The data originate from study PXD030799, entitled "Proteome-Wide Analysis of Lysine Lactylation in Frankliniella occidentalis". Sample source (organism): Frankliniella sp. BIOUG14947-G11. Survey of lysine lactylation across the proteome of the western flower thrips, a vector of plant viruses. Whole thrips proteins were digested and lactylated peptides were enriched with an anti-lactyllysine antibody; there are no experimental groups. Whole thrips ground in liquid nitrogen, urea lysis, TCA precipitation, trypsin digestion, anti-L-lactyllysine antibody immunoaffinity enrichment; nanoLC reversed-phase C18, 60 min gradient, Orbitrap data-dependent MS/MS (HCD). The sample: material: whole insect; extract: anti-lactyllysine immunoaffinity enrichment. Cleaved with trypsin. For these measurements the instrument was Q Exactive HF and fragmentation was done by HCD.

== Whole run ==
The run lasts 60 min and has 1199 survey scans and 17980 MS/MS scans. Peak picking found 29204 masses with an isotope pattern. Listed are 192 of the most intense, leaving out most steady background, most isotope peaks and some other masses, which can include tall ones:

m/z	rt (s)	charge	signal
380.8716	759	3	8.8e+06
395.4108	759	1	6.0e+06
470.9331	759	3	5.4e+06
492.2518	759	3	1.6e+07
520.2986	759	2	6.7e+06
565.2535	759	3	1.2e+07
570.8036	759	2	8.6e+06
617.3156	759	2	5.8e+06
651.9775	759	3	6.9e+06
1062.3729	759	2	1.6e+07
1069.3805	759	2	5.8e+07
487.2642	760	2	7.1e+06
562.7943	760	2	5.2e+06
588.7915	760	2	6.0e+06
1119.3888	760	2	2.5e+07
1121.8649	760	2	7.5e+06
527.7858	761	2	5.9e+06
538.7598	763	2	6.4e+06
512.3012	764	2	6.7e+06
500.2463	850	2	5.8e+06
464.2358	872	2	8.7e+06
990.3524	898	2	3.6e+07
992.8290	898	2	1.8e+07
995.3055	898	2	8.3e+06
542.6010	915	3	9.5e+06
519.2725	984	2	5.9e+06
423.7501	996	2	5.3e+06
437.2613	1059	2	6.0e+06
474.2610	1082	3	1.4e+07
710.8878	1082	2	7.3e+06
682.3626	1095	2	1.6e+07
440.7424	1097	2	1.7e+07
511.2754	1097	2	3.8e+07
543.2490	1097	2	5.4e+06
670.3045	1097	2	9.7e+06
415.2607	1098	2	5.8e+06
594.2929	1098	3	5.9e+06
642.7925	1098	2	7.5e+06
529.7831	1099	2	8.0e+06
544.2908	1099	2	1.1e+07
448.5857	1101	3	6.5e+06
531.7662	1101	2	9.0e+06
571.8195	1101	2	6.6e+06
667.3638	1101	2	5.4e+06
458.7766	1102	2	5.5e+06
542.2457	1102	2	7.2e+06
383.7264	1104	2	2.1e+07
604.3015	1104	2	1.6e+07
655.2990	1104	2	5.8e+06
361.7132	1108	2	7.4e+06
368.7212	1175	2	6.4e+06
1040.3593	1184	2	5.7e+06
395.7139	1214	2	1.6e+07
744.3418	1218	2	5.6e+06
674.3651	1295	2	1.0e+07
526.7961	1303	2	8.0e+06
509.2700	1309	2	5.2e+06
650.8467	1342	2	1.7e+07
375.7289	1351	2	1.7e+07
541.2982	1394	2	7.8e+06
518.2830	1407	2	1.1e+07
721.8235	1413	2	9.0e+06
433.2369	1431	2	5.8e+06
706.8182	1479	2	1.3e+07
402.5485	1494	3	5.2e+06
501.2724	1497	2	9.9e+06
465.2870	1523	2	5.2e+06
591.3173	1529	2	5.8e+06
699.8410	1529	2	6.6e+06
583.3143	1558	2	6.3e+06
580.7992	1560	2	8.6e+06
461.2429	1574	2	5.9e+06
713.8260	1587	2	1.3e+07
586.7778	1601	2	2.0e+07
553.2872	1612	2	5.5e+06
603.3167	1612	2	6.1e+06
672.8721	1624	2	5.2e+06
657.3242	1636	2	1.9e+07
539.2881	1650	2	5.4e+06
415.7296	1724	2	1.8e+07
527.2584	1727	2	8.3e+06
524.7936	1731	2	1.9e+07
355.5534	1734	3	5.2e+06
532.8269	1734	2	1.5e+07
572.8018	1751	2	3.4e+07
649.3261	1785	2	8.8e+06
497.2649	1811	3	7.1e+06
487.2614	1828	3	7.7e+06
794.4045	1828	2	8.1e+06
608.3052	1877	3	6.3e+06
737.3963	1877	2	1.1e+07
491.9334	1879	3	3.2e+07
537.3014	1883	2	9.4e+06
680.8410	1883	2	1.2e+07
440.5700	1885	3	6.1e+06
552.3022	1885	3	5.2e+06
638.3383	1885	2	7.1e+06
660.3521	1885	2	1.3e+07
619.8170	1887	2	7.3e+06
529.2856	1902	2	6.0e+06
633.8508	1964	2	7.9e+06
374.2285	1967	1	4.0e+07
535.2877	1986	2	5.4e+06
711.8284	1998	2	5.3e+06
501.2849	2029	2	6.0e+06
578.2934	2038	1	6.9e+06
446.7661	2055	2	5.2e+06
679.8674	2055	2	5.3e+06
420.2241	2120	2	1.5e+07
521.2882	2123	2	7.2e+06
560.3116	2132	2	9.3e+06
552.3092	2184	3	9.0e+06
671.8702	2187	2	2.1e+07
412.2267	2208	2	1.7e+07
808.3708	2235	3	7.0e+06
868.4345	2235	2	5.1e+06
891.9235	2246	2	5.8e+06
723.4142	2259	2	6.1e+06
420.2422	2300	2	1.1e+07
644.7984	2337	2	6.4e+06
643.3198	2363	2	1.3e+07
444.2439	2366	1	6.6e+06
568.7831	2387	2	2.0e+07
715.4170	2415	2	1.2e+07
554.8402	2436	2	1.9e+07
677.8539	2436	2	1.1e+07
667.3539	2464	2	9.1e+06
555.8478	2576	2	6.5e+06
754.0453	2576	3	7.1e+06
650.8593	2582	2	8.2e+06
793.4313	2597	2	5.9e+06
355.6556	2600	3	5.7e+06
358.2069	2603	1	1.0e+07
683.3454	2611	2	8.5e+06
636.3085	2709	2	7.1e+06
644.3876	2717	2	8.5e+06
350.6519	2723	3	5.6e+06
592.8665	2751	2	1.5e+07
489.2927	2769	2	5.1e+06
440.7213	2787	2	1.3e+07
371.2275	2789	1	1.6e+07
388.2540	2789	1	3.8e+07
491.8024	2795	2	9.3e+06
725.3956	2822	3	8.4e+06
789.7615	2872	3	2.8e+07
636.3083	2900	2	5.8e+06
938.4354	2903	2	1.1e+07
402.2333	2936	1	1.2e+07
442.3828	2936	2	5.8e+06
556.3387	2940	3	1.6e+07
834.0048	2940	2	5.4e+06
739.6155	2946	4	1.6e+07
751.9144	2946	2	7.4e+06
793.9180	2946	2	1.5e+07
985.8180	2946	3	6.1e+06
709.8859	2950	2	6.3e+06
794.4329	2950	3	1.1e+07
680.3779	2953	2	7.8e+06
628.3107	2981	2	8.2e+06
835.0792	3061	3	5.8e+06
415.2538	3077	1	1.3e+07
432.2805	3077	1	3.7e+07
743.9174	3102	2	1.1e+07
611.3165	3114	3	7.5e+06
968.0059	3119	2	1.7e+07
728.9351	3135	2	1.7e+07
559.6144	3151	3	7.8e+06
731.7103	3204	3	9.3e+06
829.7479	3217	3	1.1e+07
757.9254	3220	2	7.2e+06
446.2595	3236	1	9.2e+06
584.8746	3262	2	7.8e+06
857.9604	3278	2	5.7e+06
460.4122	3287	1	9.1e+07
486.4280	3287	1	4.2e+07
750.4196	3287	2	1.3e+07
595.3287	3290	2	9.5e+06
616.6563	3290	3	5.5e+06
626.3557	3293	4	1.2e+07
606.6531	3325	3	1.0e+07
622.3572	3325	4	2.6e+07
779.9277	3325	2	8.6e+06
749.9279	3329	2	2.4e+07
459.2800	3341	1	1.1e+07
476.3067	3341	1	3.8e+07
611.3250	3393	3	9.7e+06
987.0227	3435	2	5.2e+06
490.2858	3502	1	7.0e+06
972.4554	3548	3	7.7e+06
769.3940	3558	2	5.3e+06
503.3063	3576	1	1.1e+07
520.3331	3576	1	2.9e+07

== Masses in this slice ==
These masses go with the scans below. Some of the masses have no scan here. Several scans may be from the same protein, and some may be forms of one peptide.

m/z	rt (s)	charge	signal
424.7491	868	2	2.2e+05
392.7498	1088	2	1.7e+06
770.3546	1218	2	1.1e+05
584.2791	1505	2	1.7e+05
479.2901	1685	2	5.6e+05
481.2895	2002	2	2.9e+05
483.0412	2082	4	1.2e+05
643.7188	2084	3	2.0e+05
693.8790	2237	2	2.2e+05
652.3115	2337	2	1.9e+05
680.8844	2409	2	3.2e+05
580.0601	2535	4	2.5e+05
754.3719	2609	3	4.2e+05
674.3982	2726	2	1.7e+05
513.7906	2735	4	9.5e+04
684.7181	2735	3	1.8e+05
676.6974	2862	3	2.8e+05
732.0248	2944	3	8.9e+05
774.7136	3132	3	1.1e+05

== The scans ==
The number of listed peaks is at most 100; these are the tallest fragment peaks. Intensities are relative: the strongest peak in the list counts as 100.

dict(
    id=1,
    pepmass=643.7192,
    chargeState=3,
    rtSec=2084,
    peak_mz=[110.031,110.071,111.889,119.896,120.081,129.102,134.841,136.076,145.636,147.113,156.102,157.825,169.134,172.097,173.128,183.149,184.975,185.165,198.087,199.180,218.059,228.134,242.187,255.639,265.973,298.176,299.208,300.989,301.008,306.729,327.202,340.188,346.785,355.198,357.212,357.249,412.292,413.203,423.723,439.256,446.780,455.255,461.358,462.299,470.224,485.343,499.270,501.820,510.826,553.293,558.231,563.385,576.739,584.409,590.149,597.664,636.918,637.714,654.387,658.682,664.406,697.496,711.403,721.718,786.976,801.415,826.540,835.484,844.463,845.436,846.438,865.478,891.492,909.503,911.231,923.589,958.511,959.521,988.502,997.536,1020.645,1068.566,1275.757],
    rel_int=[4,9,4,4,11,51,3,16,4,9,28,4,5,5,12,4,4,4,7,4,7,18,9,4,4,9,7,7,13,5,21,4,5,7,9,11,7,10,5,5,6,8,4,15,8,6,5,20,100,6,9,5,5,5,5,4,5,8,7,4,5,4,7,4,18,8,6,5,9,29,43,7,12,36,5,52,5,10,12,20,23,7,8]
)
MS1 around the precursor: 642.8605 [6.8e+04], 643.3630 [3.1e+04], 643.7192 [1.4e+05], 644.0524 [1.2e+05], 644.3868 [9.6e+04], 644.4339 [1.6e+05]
Rank 1: IKDPK[Lactyl]GPTPPEIVKPLK (0.85); or none of these (0.15)
Interpreted peaks: 129.10 -> y1-H2O, 147.11 -> y1, 242.19 -> b2, 298.18 -> int. PK[Lactyl], 340.19 -> b3-NH3, 355.20 -> int. PK[Lactyl]G, 357.21 -> b3, 357.25 -> y3, 413.20 -> int. DPK[Lactyl], 439.26 -> int. PEIV, 455.26 -> b8^2, 462.30 -> y8^2, 470.22 -> int. DPK[Lactyl]G, 485.34 -> y4, 501.82 -> y9-H2O^2, 510.83 -> y9^2, 553.29 -> int. PK[Lactyl]GPT, 584.41 -> y5, 637.71 -> parent-H2O^3, 654.39 -> b5, 664.41 -> int. PPEIVK, 697.50 -> y6, 711.40 -> b6, 786.98 -> y14^2, 826.54 -> y7, 835.48 -> b15^2, 891.49 -> b8-H2O, 909.50 -> b8, 923.59 -> y8, 1020.65 -> y9, 1275.76 -> y12

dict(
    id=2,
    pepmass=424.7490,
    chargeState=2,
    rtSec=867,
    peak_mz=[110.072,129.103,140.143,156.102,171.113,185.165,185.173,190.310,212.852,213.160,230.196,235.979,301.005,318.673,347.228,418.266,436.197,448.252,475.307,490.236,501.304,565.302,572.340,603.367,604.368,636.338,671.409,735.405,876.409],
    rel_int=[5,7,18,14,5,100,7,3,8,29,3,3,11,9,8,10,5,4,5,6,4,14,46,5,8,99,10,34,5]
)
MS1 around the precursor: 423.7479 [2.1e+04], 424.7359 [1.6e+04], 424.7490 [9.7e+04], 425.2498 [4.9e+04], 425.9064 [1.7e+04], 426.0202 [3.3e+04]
Rank 1: IVAM[Oxidation]AK[Lactyl]K (0.70); or none of these (0.30)
Interpreted peaks: 129.10 -> y1-H2O, 171.11 -> int. VA, 185.17 -> a2, 213.16 -> b2, 318.67 -> y5^2, 347.23 -> y2, 418.27 -> y3, 490.24 -> int. AM[Oxidation]AK[Lactyl], 501.30 -> y4-CH4SO, 565.30 -> y4, 572.34 -> y5-CH4SO, 636.34 -> y5, 671.41 -> y6-CH4SO, 735.41 -> y6

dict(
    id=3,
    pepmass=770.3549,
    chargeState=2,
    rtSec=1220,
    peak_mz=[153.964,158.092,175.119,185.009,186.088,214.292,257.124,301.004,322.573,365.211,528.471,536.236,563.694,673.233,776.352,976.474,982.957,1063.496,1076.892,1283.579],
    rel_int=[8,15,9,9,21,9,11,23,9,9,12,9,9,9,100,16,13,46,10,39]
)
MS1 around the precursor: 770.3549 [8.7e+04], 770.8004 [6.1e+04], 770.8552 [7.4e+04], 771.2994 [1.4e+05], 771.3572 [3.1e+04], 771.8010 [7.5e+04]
Rank 1: NAAGYSK[Lactyl]PSQSSDR (0.40); or none of these (0.60)
Interpreted peaks: 158.09 -> a2, 175.12 -> y1, 186.09 -> b2, 257.12 -> b3, 776.35 -> y7, 976.47 -> y8, 1063.50 -> y9, 1283.58 -> y11

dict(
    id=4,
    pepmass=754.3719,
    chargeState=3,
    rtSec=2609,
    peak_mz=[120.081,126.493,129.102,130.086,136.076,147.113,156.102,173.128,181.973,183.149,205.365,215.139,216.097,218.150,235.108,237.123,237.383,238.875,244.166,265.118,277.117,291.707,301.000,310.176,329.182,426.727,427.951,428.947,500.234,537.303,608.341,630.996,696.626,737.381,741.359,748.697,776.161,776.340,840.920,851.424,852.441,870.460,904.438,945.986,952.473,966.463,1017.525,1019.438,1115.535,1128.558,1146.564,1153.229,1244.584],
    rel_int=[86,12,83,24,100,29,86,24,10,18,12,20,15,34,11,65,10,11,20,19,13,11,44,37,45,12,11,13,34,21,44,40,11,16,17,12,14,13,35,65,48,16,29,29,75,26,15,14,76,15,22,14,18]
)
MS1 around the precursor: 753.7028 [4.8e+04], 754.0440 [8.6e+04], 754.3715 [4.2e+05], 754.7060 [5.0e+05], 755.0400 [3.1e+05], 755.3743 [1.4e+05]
Rank 1: EIKPSK[Lactyl]DFEYTNEANIYK (0.80); or EIK[Lactyl]PSKDFEYTNEANIYK (0.10)
Interpreted peaks, assuming the first: 120.08 -> immonium F, 129.10 -> y1-H2O, 130.09 -> y1-NH3, 136.08 -> immonium Y, 147.11 -> y1, 215.14 -> a2, 216.10 -> int. TN, 237.12 -> int. YT-CO, 265.12 -> int. YT, 277.12 -> int. FE, 310.18 -> y2, 426.73 -> b7-H2O^2, 500.23 -> int. PSK[Lactyl]D, 537.30 -> y4, 608.34 -> y5, 737.38 -> y6, 748.70 -> parent-NH3^3, 776.34 -> int. PSK[Lactyl]DFE, 851.42 -> y7, 852.44 -> b7-H2O, 870.46 -> b7, 952.47 -> y8, 1017.53 -> b8, 1115.54 -> y9, 1128.56 -> b9-H2O, 1146.56 -> b9, 1244.58 -> y10

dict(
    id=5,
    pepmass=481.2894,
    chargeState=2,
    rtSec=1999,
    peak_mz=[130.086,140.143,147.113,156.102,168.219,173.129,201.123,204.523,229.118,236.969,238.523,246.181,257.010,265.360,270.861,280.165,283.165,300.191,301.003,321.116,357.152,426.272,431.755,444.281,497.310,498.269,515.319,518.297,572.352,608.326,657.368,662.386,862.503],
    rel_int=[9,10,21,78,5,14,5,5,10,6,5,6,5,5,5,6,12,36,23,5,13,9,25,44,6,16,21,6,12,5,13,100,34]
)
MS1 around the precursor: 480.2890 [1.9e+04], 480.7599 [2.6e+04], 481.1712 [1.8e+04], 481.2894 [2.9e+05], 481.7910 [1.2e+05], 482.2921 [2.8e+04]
Rank 1: VK[Lactyl]FAPTVK (0.90)
Interpreted peaks: 130.09 -> y1-NH3, 147.11 -> y1, 173.13 -> int. TV-CO, 201.12 -> int. TV, 246.18 -> y2, 283.17 -> b2-NH3, 300.19 -> b2, 426.27 -> y4-H2O, 431.76 -> y7^2, 444.28 -> y4, 497.31 -> y5-H2O, 515.32 -> y5, 518.30 -> b4, 662.39 -> y6, 862.50 -> y7

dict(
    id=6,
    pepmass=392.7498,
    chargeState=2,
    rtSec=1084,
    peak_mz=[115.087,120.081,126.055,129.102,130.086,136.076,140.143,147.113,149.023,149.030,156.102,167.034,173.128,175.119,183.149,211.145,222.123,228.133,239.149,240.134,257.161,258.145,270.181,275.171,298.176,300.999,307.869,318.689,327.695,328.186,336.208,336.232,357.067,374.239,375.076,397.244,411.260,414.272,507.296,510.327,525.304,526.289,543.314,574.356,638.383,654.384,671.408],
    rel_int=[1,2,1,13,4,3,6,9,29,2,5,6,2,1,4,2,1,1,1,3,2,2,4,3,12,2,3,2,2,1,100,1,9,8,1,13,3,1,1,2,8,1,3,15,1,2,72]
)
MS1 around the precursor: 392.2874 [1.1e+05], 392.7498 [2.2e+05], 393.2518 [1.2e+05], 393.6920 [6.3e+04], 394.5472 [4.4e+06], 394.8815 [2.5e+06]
Rank 1: IPVK[Lactyl]GAK (0.75); or IPK[Lactyl]VGAK (0.10); or none of these (0.15)
Interpreted peaks, assuming the first: 129.10 -> y1-H2O, 130.09 -> y1-NH3, 147.11 -> y1, 183.15 -> a2, 211.15 -> b2, 257.16 -> y3-H2O, 258.15 -> y3-NH3, 275.17 -> y3, 327.70 -> y6-NH3^2, 336.21 -> y6^2, 397.24 -> int. PVK[Lactyl], 510.33 -> b4, 525.30 -> int. PVK[Lactyl]GA, 574.36 -> y5, 638.38 -> b6, 654.38 -> y6-NH3, 671.41 -> y6

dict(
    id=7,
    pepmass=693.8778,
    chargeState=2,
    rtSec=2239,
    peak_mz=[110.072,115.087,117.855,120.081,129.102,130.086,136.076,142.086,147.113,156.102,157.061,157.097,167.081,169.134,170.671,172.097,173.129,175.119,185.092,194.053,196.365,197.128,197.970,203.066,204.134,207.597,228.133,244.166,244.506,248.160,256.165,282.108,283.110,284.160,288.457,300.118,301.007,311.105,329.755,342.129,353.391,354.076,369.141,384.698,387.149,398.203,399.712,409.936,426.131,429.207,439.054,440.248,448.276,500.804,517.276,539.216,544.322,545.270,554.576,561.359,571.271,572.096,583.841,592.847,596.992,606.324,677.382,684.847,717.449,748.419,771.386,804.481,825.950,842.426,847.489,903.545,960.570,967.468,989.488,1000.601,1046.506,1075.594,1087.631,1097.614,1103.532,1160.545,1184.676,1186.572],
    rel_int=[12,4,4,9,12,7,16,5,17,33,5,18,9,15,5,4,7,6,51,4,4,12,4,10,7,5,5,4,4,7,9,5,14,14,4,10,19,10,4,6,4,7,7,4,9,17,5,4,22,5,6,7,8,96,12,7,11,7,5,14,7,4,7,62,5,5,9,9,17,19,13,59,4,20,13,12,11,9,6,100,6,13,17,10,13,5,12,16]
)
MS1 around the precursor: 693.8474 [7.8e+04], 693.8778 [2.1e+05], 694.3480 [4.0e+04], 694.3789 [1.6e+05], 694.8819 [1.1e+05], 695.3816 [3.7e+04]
Rank 1: SDPSPVSGVIK[Lactyl]TK (0.90)
Interpreted peaks: 129.10 -> y1-H2O, 130.09 -> y1-NH3, 147.11 -> y1, 157.10 -> int. GV, 167.08 -> int. PS-H2O, 169.13 -> int. PV-CO, 185.09 -> int. PS, 197.13 -> int. PV, 203.07 -> b2, 248.16 -> y2, 282.11 -> b3-H2O, 284.16 -> int. SPV, 300.12 -> b3, 369.14 -> b4-H2O, 387.15 -> b4, 440.25 -> int. PVSGV, 448.28 -> y3, 500.80 -> y9^2, 544.32 -> y10^2, 561.36 -> y4, 583.84 -> y11-H2O^2, 592.85 -> y11^2, 717.45 -> y6, 804.48 -> y7, 903.55 -> y8, 1000.60 -> y9, 1087.63 -> y10, 1184.68 -> y11

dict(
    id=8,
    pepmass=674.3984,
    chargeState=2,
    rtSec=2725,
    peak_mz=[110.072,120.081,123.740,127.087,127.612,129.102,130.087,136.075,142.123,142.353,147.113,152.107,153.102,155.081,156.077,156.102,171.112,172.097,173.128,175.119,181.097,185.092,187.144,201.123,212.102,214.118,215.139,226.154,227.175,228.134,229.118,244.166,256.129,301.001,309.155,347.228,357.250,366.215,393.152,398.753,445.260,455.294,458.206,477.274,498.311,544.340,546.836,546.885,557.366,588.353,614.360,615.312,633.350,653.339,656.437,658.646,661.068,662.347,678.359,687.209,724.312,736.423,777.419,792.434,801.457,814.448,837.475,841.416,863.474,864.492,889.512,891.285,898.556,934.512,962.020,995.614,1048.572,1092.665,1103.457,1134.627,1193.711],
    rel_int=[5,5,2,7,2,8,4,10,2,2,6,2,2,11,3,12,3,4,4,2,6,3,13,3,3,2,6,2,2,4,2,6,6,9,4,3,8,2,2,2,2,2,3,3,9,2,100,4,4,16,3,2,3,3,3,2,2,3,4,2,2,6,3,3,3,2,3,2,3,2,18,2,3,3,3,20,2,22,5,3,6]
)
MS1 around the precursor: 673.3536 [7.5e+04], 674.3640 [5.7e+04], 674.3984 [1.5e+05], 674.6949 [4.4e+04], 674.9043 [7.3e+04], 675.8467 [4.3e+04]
Rank 1: GPTPPEIVK[Lactyl]PLK (0.85); or none of these (0.15)
Interpreted peaks: 127.09 -> a2, 129.10 -> y1-H2O, 130.09 -> y1-NH3, 147.11 -> y1, 155.08 -> b2, 228.13 -> a3, 256.13 -> b3, 357.25 -> y3, 498.31 -> y8^2, 546.84 -> y9^2, 557.37 -> y4, 588.35 -> y10-H2O^2, 656.44 -> y5, 736.42 -> int. PPEIVK[Lactyl], 898.56 -> y7, 995.61 -> y8, 1092.67 -> y9, 1193.71 -> y10

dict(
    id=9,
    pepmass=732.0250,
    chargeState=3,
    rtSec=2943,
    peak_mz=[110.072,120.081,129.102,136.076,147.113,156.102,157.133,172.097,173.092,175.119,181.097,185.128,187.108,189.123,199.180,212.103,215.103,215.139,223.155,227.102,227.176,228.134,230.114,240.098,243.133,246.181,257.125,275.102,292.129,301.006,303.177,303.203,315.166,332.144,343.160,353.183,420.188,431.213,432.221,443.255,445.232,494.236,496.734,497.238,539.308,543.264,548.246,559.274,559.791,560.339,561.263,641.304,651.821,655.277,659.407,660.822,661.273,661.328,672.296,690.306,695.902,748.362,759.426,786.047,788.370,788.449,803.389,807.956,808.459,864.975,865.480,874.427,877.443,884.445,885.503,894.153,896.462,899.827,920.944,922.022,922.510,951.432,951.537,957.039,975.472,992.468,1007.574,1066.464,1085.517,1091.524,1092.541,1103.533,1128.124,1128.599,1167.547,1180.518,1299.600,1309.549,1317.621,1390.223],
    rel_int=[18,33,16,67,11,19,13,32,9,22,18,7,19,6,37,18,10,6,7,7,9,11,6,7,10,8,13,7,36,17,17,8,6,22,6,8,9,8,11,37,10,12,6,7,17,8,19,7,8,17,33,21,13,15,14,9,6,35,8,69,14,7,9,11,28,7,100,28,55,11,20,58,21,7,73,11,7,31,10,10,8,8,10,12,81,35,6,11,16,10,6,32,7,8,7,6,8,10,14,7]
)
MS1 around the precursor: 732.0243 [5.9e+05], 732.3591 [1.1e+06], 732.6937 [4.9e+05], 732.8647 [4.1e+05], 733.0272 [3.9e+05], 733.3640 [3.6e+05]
Rank 1: HIDGAFFYDNEPEVGK[Lactyl]GVK (0.90)
Interpreted peaks: 110.07 -> immonium H, 120.08 -> immonium F, 129.10 -> y1-H2O, 136.08 -> immonium Y, 147.11 -> y1, 212.10 -> b4^2, 223.16 -> a2, 246.18 -> y2, 303.20 -> y3, 315.17 -> int. GK[Lactyl]G, 443.26 -> y8^2, 494.24 -> b5, 560.34 -> y5, 641.30 -> b6, 655.28 -> b11^2, 659.41 -> y6, 788.37 -> b7, 788.45 -> y7, 885.50 -> y8, 951.43 -> b8, 1066.46 -> b9, 1309.55 -> b11

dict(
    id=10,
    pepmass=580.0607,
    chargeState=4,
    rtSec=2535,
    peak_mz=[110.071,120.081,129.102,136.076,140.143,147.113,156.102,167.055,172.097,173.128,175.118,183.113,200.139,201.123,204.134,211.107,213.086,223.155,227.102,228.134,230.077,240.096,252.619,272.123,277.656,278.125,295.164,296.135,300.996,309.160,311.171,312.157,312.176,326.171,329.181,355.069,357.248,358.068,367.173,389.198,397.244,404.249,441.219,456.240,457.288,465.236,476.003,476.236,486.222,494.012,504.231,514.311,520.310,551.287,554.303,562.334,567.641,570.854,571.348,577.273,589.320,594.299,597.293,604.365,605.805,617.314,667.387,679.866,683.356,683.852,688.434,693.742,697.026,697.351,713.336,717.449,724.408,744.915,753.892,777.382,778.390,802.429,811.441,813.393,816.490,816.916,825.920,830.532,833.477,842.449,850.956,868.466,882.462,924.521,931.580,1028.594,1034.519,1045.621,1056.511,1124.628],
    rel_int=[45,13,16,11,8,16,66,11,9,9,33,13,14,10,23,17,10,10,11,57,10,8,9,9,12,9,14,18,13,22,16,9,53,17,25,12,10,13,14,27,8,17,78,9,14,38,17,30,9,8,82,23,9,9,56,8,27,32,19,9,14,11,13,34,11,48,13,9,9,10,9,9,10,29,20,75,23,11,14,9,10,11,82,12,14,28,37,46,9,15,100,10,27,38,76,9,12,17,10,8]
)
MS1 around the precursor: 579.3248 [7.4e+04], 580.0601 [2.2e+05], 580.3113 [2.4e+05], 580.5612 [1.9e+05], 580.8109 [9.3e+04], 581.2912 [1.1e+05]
Rank 1: ASHAHIPDLNHK[Lactyl]ISGLIEHR (0.90)
Interpreted peaks: 110.07 -> immonium H, 173.13 -> int. IS-CO, 175.12 -> y1, 183.11 -> int. IS-H2O, 200.14 -> int. LN-CO, 201.12 -> int. IS, 213.09 -> int. PD, 228.13 -> int. LN, 252.62 -> b5^2, 277.66 -> y4^2, 278.13 -> b3-H2O, 296.14 -> b3, 309.16 -> b6^2, 312.18 -> y2, 326.17 -> int. IPD, 367.17 -> b4, 441.22 -> y3, 465.24 -> b12^3, 476.24 -> a5, 486.22 -> b5-H2O, 504.23 -> b5, 554.30 -> y4, 567.64 -> y14^3, 577.27 -> int. PDLNH, 589.32 -> a6, 597.29 -> b11^2, 617.31 -> b6, 667.39 -> y5, 679.87 -> y11-NH3^2, 697.35 -> b12^2, 724.41 -> y6, 744.92 -> y12^2, 753.89 -> b13^2, 777.38 -> int. PDLNHK[Lactyl], 802.43 -> y13^2, 811.44 -> y7, 816.92 -> b15-H2O^2, 825.92 -> b15^2, 842.45 -> y14-NH3^2, 850.96 -> y14^2, 882.46 -> b16^2, 924.52 -> y8, 1056.51 -> b10

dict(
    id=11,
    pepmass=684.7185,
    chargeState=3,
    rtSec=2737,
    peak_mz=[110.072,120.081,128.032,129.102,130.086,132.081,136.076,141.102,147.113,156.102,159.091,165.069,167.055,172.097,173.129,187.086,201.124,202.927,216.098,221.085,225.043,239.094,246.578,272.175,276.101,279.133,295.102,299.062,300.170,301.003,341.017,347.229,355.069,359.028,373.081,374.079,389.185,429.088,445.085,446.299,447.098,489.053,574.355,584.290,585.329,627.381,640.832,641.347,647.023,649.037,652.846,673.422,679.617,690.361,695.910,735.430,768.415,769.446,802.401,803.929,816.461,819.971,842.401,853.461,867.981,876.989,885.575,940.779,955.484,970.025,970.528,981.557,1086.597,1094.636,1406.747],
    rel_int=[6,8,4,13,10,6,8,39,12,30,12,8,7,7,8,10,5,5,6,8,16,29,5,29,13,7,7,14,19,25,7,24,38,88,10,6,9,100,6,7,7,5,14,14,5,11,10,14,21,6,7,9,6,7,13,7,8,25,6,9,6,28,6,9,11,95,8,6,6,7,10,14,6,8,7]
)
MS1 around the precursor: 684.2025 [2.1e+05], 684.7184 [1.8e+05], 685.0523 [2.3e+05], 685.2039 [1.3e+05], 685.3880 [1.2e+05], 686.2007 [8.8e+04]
Rank 1: LWNTFHRPDLVVGAVK[Lactyl]K (0.90)
Interpreted peaks: 110.07 -> immonium H, 120.08 -> immonium F, 129.10 -> y1-H2O, 130.09 -> y1-NH3, 147.11 -> y1, 159.09 -> immonium W, 272.18 -> a2, 300.17 -> b2, 347.23 -> y2, 446.30 -> y3, 574.36 -> y5, 584.29 -> b9^2, 627.38 -> y11^2, 640.83 -> b10^2, 647.02 -> y16^3, 673.42 -> y6, 690.36 -> b11^2, 695.91 -> y12^2, 768.42 -> b13^2, 769.45 -> y13^2, 803.93 -> b14^2, 819.97 -> y14^2, 853.46 -> b15^2, 867.98 -> y15-H2O^2, 876.99 -> y15^2, 885.58 -> y8, 955.48 -> b7, 970.03 -> y16^2, 970.53 -> y16^2 M+1

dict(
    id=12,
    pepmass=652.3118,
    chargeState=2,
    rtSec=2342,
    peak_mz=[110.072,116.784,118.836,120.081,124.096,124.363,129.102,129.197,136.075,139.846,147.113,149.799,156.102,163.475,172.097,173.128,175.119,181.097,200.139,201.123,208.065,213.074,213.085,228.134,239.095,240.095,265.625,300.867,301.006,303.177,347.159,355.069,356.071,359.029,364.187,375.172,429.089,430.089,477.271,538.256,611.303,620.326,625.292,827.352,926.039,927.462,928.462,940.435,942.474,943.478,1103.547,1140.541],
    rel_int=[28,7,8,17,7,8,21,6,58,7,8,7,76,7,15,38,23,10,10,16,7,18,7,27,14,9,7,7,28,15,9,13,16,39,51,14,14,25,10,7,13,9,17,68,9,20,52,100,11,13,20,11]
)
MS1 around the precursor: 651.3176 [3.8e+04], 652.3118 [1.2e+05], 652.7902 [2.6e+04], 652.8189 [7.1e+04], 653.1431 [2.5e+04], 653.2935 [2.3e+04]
Rank 1: YK[Lactyl]ISDTSFDR (0.90)
Interpreted peaks: 120.08 -> immonium F, 136.08 -> immonium Y, 175.12 -> y1, 347.16 -> b2-NH3, 364.19 -> b2, 477.27 -> b3, 625.29 -> y5, 827.35 -> y7, 940.44 -> y8

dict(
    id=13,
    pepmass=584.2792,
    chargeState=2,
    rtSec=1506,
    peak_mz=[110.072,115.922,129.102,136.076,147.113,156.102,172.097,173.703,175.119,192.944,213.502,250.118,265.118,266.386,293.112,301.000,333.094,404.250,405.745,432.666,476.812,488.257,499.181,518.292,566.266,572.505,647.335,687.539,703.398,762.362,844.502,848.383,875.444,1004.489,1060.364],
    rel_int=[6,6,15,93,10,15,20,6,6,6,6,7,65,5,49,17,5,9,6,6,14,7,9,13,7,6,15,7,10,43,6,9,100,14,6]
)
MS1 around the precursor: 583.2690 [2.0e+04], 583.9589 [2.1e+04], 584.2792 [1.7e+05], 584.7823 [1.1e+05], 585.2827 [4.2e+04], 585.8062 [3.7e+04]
Rank 1: YELDENGK[Lactyl]K (0.90)
Interpreted peaks: 129.10 -> y1-H2O, 136.08 -> immonium Y, 147.11 -> y1, 265.12 -> a2, 293.11 -> b2, 404.25 -> y3, 518.29 -> y4, 647.34 -> y5, 762.36 -> y6, 875.44 -> y7, 1004.49 -> y8

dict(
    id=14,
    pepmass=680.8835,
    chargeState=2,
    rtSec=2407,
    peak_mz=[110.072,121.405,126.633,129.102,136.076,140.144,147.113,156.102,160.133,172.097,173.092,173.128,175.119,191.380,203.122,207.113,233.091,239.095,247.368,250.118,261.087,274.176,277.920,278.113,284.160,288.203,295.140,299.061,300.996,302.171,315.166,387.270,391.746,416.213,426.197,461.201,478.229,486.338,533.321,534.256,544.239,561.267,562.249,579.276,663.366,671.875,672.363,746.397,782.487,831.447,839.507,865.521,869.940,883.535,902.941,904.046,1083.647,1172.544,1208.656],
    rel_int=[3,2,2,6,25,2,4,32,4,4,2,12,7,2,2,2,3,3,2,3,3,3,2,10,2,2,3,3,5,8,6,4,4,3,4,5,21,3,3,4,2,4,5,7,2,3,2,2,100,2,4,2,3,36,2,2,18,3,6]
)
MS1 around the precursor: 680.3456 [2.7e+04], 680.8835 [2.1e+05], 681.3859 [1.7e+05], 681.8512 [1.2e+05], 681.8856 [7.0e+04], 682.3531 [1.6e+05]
Rank 1: YNK[Lactyl]TPAQVVLR (0.90)
Interpreted peaks: 136.08 -> immonium Y, 175.12 -> y1, 250.12 -> a2, 261.09 -> b2-NH3, 274.18 -> int. K[Lactyl]T-CO, 278.11 -> b2, 284.16 -> int. K[Lactyl]T-H2O, 288.20 -> y2, 302.17 -> int. K[Lactyl]T, 315.17 -> int. NK[Lactyl], 387.27 -> y3, 391.75 -> y7^2, 416.21 -> int. NK[Lactyl]T, 461.20 -> b3-NH3, 478.23 -> b3, 486.34 -> y4, 533.32 -> y9-H2O^2, 561.27 -> b4-H2O, 562.25 -> b4-NH3, 579.28 -> b4, 671.88 -> parent-H2O^2, 672.36 -> parent-NH3^2, 782.49 -> y7, 865.52 -> y8-H2O, 883.54 -> y8, 1083.65 -> y9

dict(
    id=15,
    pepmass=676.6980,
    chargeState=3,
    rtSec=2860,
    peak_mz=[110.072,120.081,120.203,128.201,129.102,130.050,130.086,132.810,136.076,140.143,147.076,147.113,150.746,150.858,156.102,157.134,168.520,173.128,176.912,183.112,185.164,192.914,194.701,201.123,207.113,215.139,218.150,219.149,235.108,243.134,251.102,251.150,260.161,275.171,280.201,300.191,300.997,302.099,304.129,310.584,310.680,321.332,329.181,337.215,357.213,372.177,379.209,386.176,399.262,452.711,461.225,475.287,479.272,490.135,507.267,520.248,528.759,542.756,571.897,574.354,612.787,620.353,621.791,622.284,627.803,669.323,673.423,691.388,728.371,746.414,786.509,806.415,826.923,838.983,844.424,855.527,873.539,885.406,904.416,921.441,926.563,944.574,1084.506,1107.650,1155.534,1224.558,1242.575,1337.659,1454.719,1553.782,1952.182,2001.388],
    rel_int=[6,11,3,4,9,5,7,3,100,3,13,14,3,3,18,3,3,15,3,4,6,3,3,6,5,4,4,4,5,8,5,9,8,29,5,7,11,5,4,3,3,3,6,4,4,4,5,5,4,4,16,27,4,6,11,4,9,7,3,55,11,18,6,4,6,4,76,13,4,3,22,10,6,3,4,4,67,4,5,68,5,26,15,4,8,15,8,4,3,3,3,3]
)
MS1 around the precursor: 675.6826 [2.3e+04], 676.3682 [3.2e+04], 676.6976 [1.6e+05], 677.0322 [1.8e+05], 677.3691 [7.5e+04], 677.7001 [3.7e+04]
Rank 1: IHQQLADDYASLVVK[Lactyl]GAK (0.90)
Interpreted peaks: 110.07 -> immonium H, 129.10 -> y1-H2O, 130.09 -> y1-NH3, 136.08 -> immonium Y, 147.11 -> y1, 201.12 -> y2-NH3, 207.11 -> int. YA-CO, 218.15 -> y2, 235.11 -> int. YA, 251.15 -> b2, 275.17 -> y3, 300.19 -> int. VK[Lactyl], 302.10 -> int. ADD, 310.68 -> b5^2, 329.18 -> int. K[Lactyl]GA, 337.22 -> y6^2, 357.21 -> int. VK[Lactyl]G, 379.21 -> b3, 399.26 -> int. VVK[Lactyl], 452.71 -> b8-NH3^2, 461.23 -> b8^2, 475.29 -> y4, 479.27 -> a4, 507.27 -> b4, 542.76 -> b9^2, 574.35 -> y5, 612.79 -> b11-H2O^2, 620.35 -> b5, 621.79 -> b11^2, 669.32 -> b12-H2O^2, 673.42 -> y6, 691.39 -> b6, 786.51 -> y7, 806.42 -> b7, 855.53 -> y8-H2O, 873.54 -> y8, 904.42 -> b8-NH3, 921.44 -> b8, 926.56 -> y9-H2O, 944.57 -> y9, 1084.51 -> b9, 1155.53 -> b10, 1224.56 -> b11-H2O, 1242.58 -> b11, 1337.66 -> b12-H2O, 1454.72 -> b13, 1553.78 -> b14

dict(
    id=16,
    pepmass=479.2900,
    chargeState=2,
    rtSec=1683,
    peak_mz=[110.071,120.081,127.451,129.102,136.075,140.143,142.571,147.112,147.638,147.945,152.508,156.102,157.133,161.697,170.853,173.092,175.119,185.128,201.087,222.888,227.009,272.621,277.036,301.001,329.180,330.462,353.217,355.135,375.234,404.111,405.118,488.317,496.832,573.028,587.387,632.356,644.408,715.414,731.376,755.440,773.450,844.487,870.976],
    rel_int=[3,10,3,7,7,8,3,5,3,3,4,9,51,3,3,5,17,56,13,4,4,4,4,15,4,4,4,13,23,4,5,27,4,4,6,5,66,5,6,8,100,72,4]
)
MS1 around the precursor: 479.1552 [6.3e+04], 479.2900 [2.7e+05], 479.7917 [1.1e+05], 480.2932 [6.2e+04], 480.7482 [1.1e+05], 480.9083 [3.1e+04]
Rank 1: IAEGVIK[Lactyl]R (0.75); or none of these (0.25)
Interpreted peaks: 157.13 -> a2, 173.09 -> int. AE-CO, 175.12 -> y1, 185.13 -> b2, 201.09 -> int. AE, 375.23 -> y2, 488.32 -> y3, 587.39 -> y4, 644.41 -> y5, 755.44 -> y6-H2O, 773.45 -> y6, 844.49 -> y7

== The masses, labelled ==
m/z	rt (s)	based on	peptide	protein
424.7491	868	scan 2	IVAM[Oxidation]AK[Lactyl]K (uncertain)	Aldo-keto reductase family 1 member B1 (A0A6J1SZR3), if the peptide is right
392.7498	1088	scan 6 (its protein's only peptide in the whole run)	IPVK[Lactyl]GAK (uncertain)	Uncharacterized protein LOC113216116 (A0A9C6XCG6), if the peptide is right (rests on one peptide)
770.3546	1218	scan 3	NAAGYSK[Lactyl]PSQSSDR (only a guess)	a variant or close relative of Twitchin (A0AAE1LUM4), if the peptide is right
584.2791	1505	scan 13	YELDENGK[Lactyl]K	Twitchin (A0AAE1LUM4)
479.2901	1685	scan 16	IAEGVIK[Lactyl]R (uncertain)	Aldo-keto reductase family 1 member B1 (A0A6J1SZR3), if the peptide is right
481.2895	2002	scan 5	VK[Lactyl]FAPTVK	Aldo-keto reductase family 1 member B1 (A0A6J1SZR3)
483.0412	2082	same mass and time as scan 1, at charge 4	IKDPK[Lactyl]GPTPPEIVKPLK	Twitchin (A0AAE1LUM4)
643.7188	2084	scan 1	IKDPK[Lactyl]GPTPPEIVKPLK	Twitchin (A0AAE1LUM4)
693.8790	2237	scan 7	SDPSPVSGVIK[Lactyl]TK	Twitchin (A0AAE1LUM4)
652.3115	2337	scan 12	YK[Lactyl]ISDTSFDR	Twitchin (A0AAE1LUM4)
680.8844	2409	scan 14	YNK[Lactyl]TPAQVVLR	Aldo-keto reductase family 1 member B1 (A0A6J1SZR3)
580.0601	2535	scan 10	ASHAHIPDLNHK[Lactyl]ISGLIEHR	a variant or close relative of Twitchin (A0AAE1LUM4)
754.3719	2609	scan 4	EIKPSK[Lactyl]DFEYTNEANIYK (site uncertain)	a variant or close relative of Twitchin (A0AAE1LUM4)
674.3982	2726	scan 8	GPTPPEIVK[Lactyl]PLK	Twitchin (A0AAE1LUM4)
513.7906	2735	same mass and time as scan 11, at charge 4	LWNTFHRPDLVVGAVK[Lactyl]K	Aldo-keto reductase family 1 member B1 (A0A6J1SZR3)
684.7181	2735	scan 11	LWNTFHRPDLVVGAVK[Lactyl]K	Aldo-keto reductase family 1 member B1 (A0A6J1SZR3)
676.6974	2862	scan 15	IHQQLADDYASLVVK[Lactyl]GAK	Twitchin (A0AAE1LUM4)
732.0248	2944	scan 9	HIDGAFFYDNEPEVGK[Lactyl]GVK	a variant or close relative of Aldo-keto reductase family 1 member B1 (A0A6J1SZR3)
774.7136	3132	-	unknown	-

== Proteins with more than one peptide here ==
- Scans 1, 4, 7, 8, 10, 12, 13 and 15: 8 peptides of Twitchin (KUF71_024894, A0AAE1LUM4, Frankliniella fusca) or of its close relatives. Scan 3 may belong here too.
- Scans 5, 9, 11 and 14: 4 peptides of Aldo-keto reductase family 1 member B1 (LOC113211961, A0A6J1SZR3, Frankliniella occidentalis) or of its close relatives. Scans 2 and 16 may belong here too.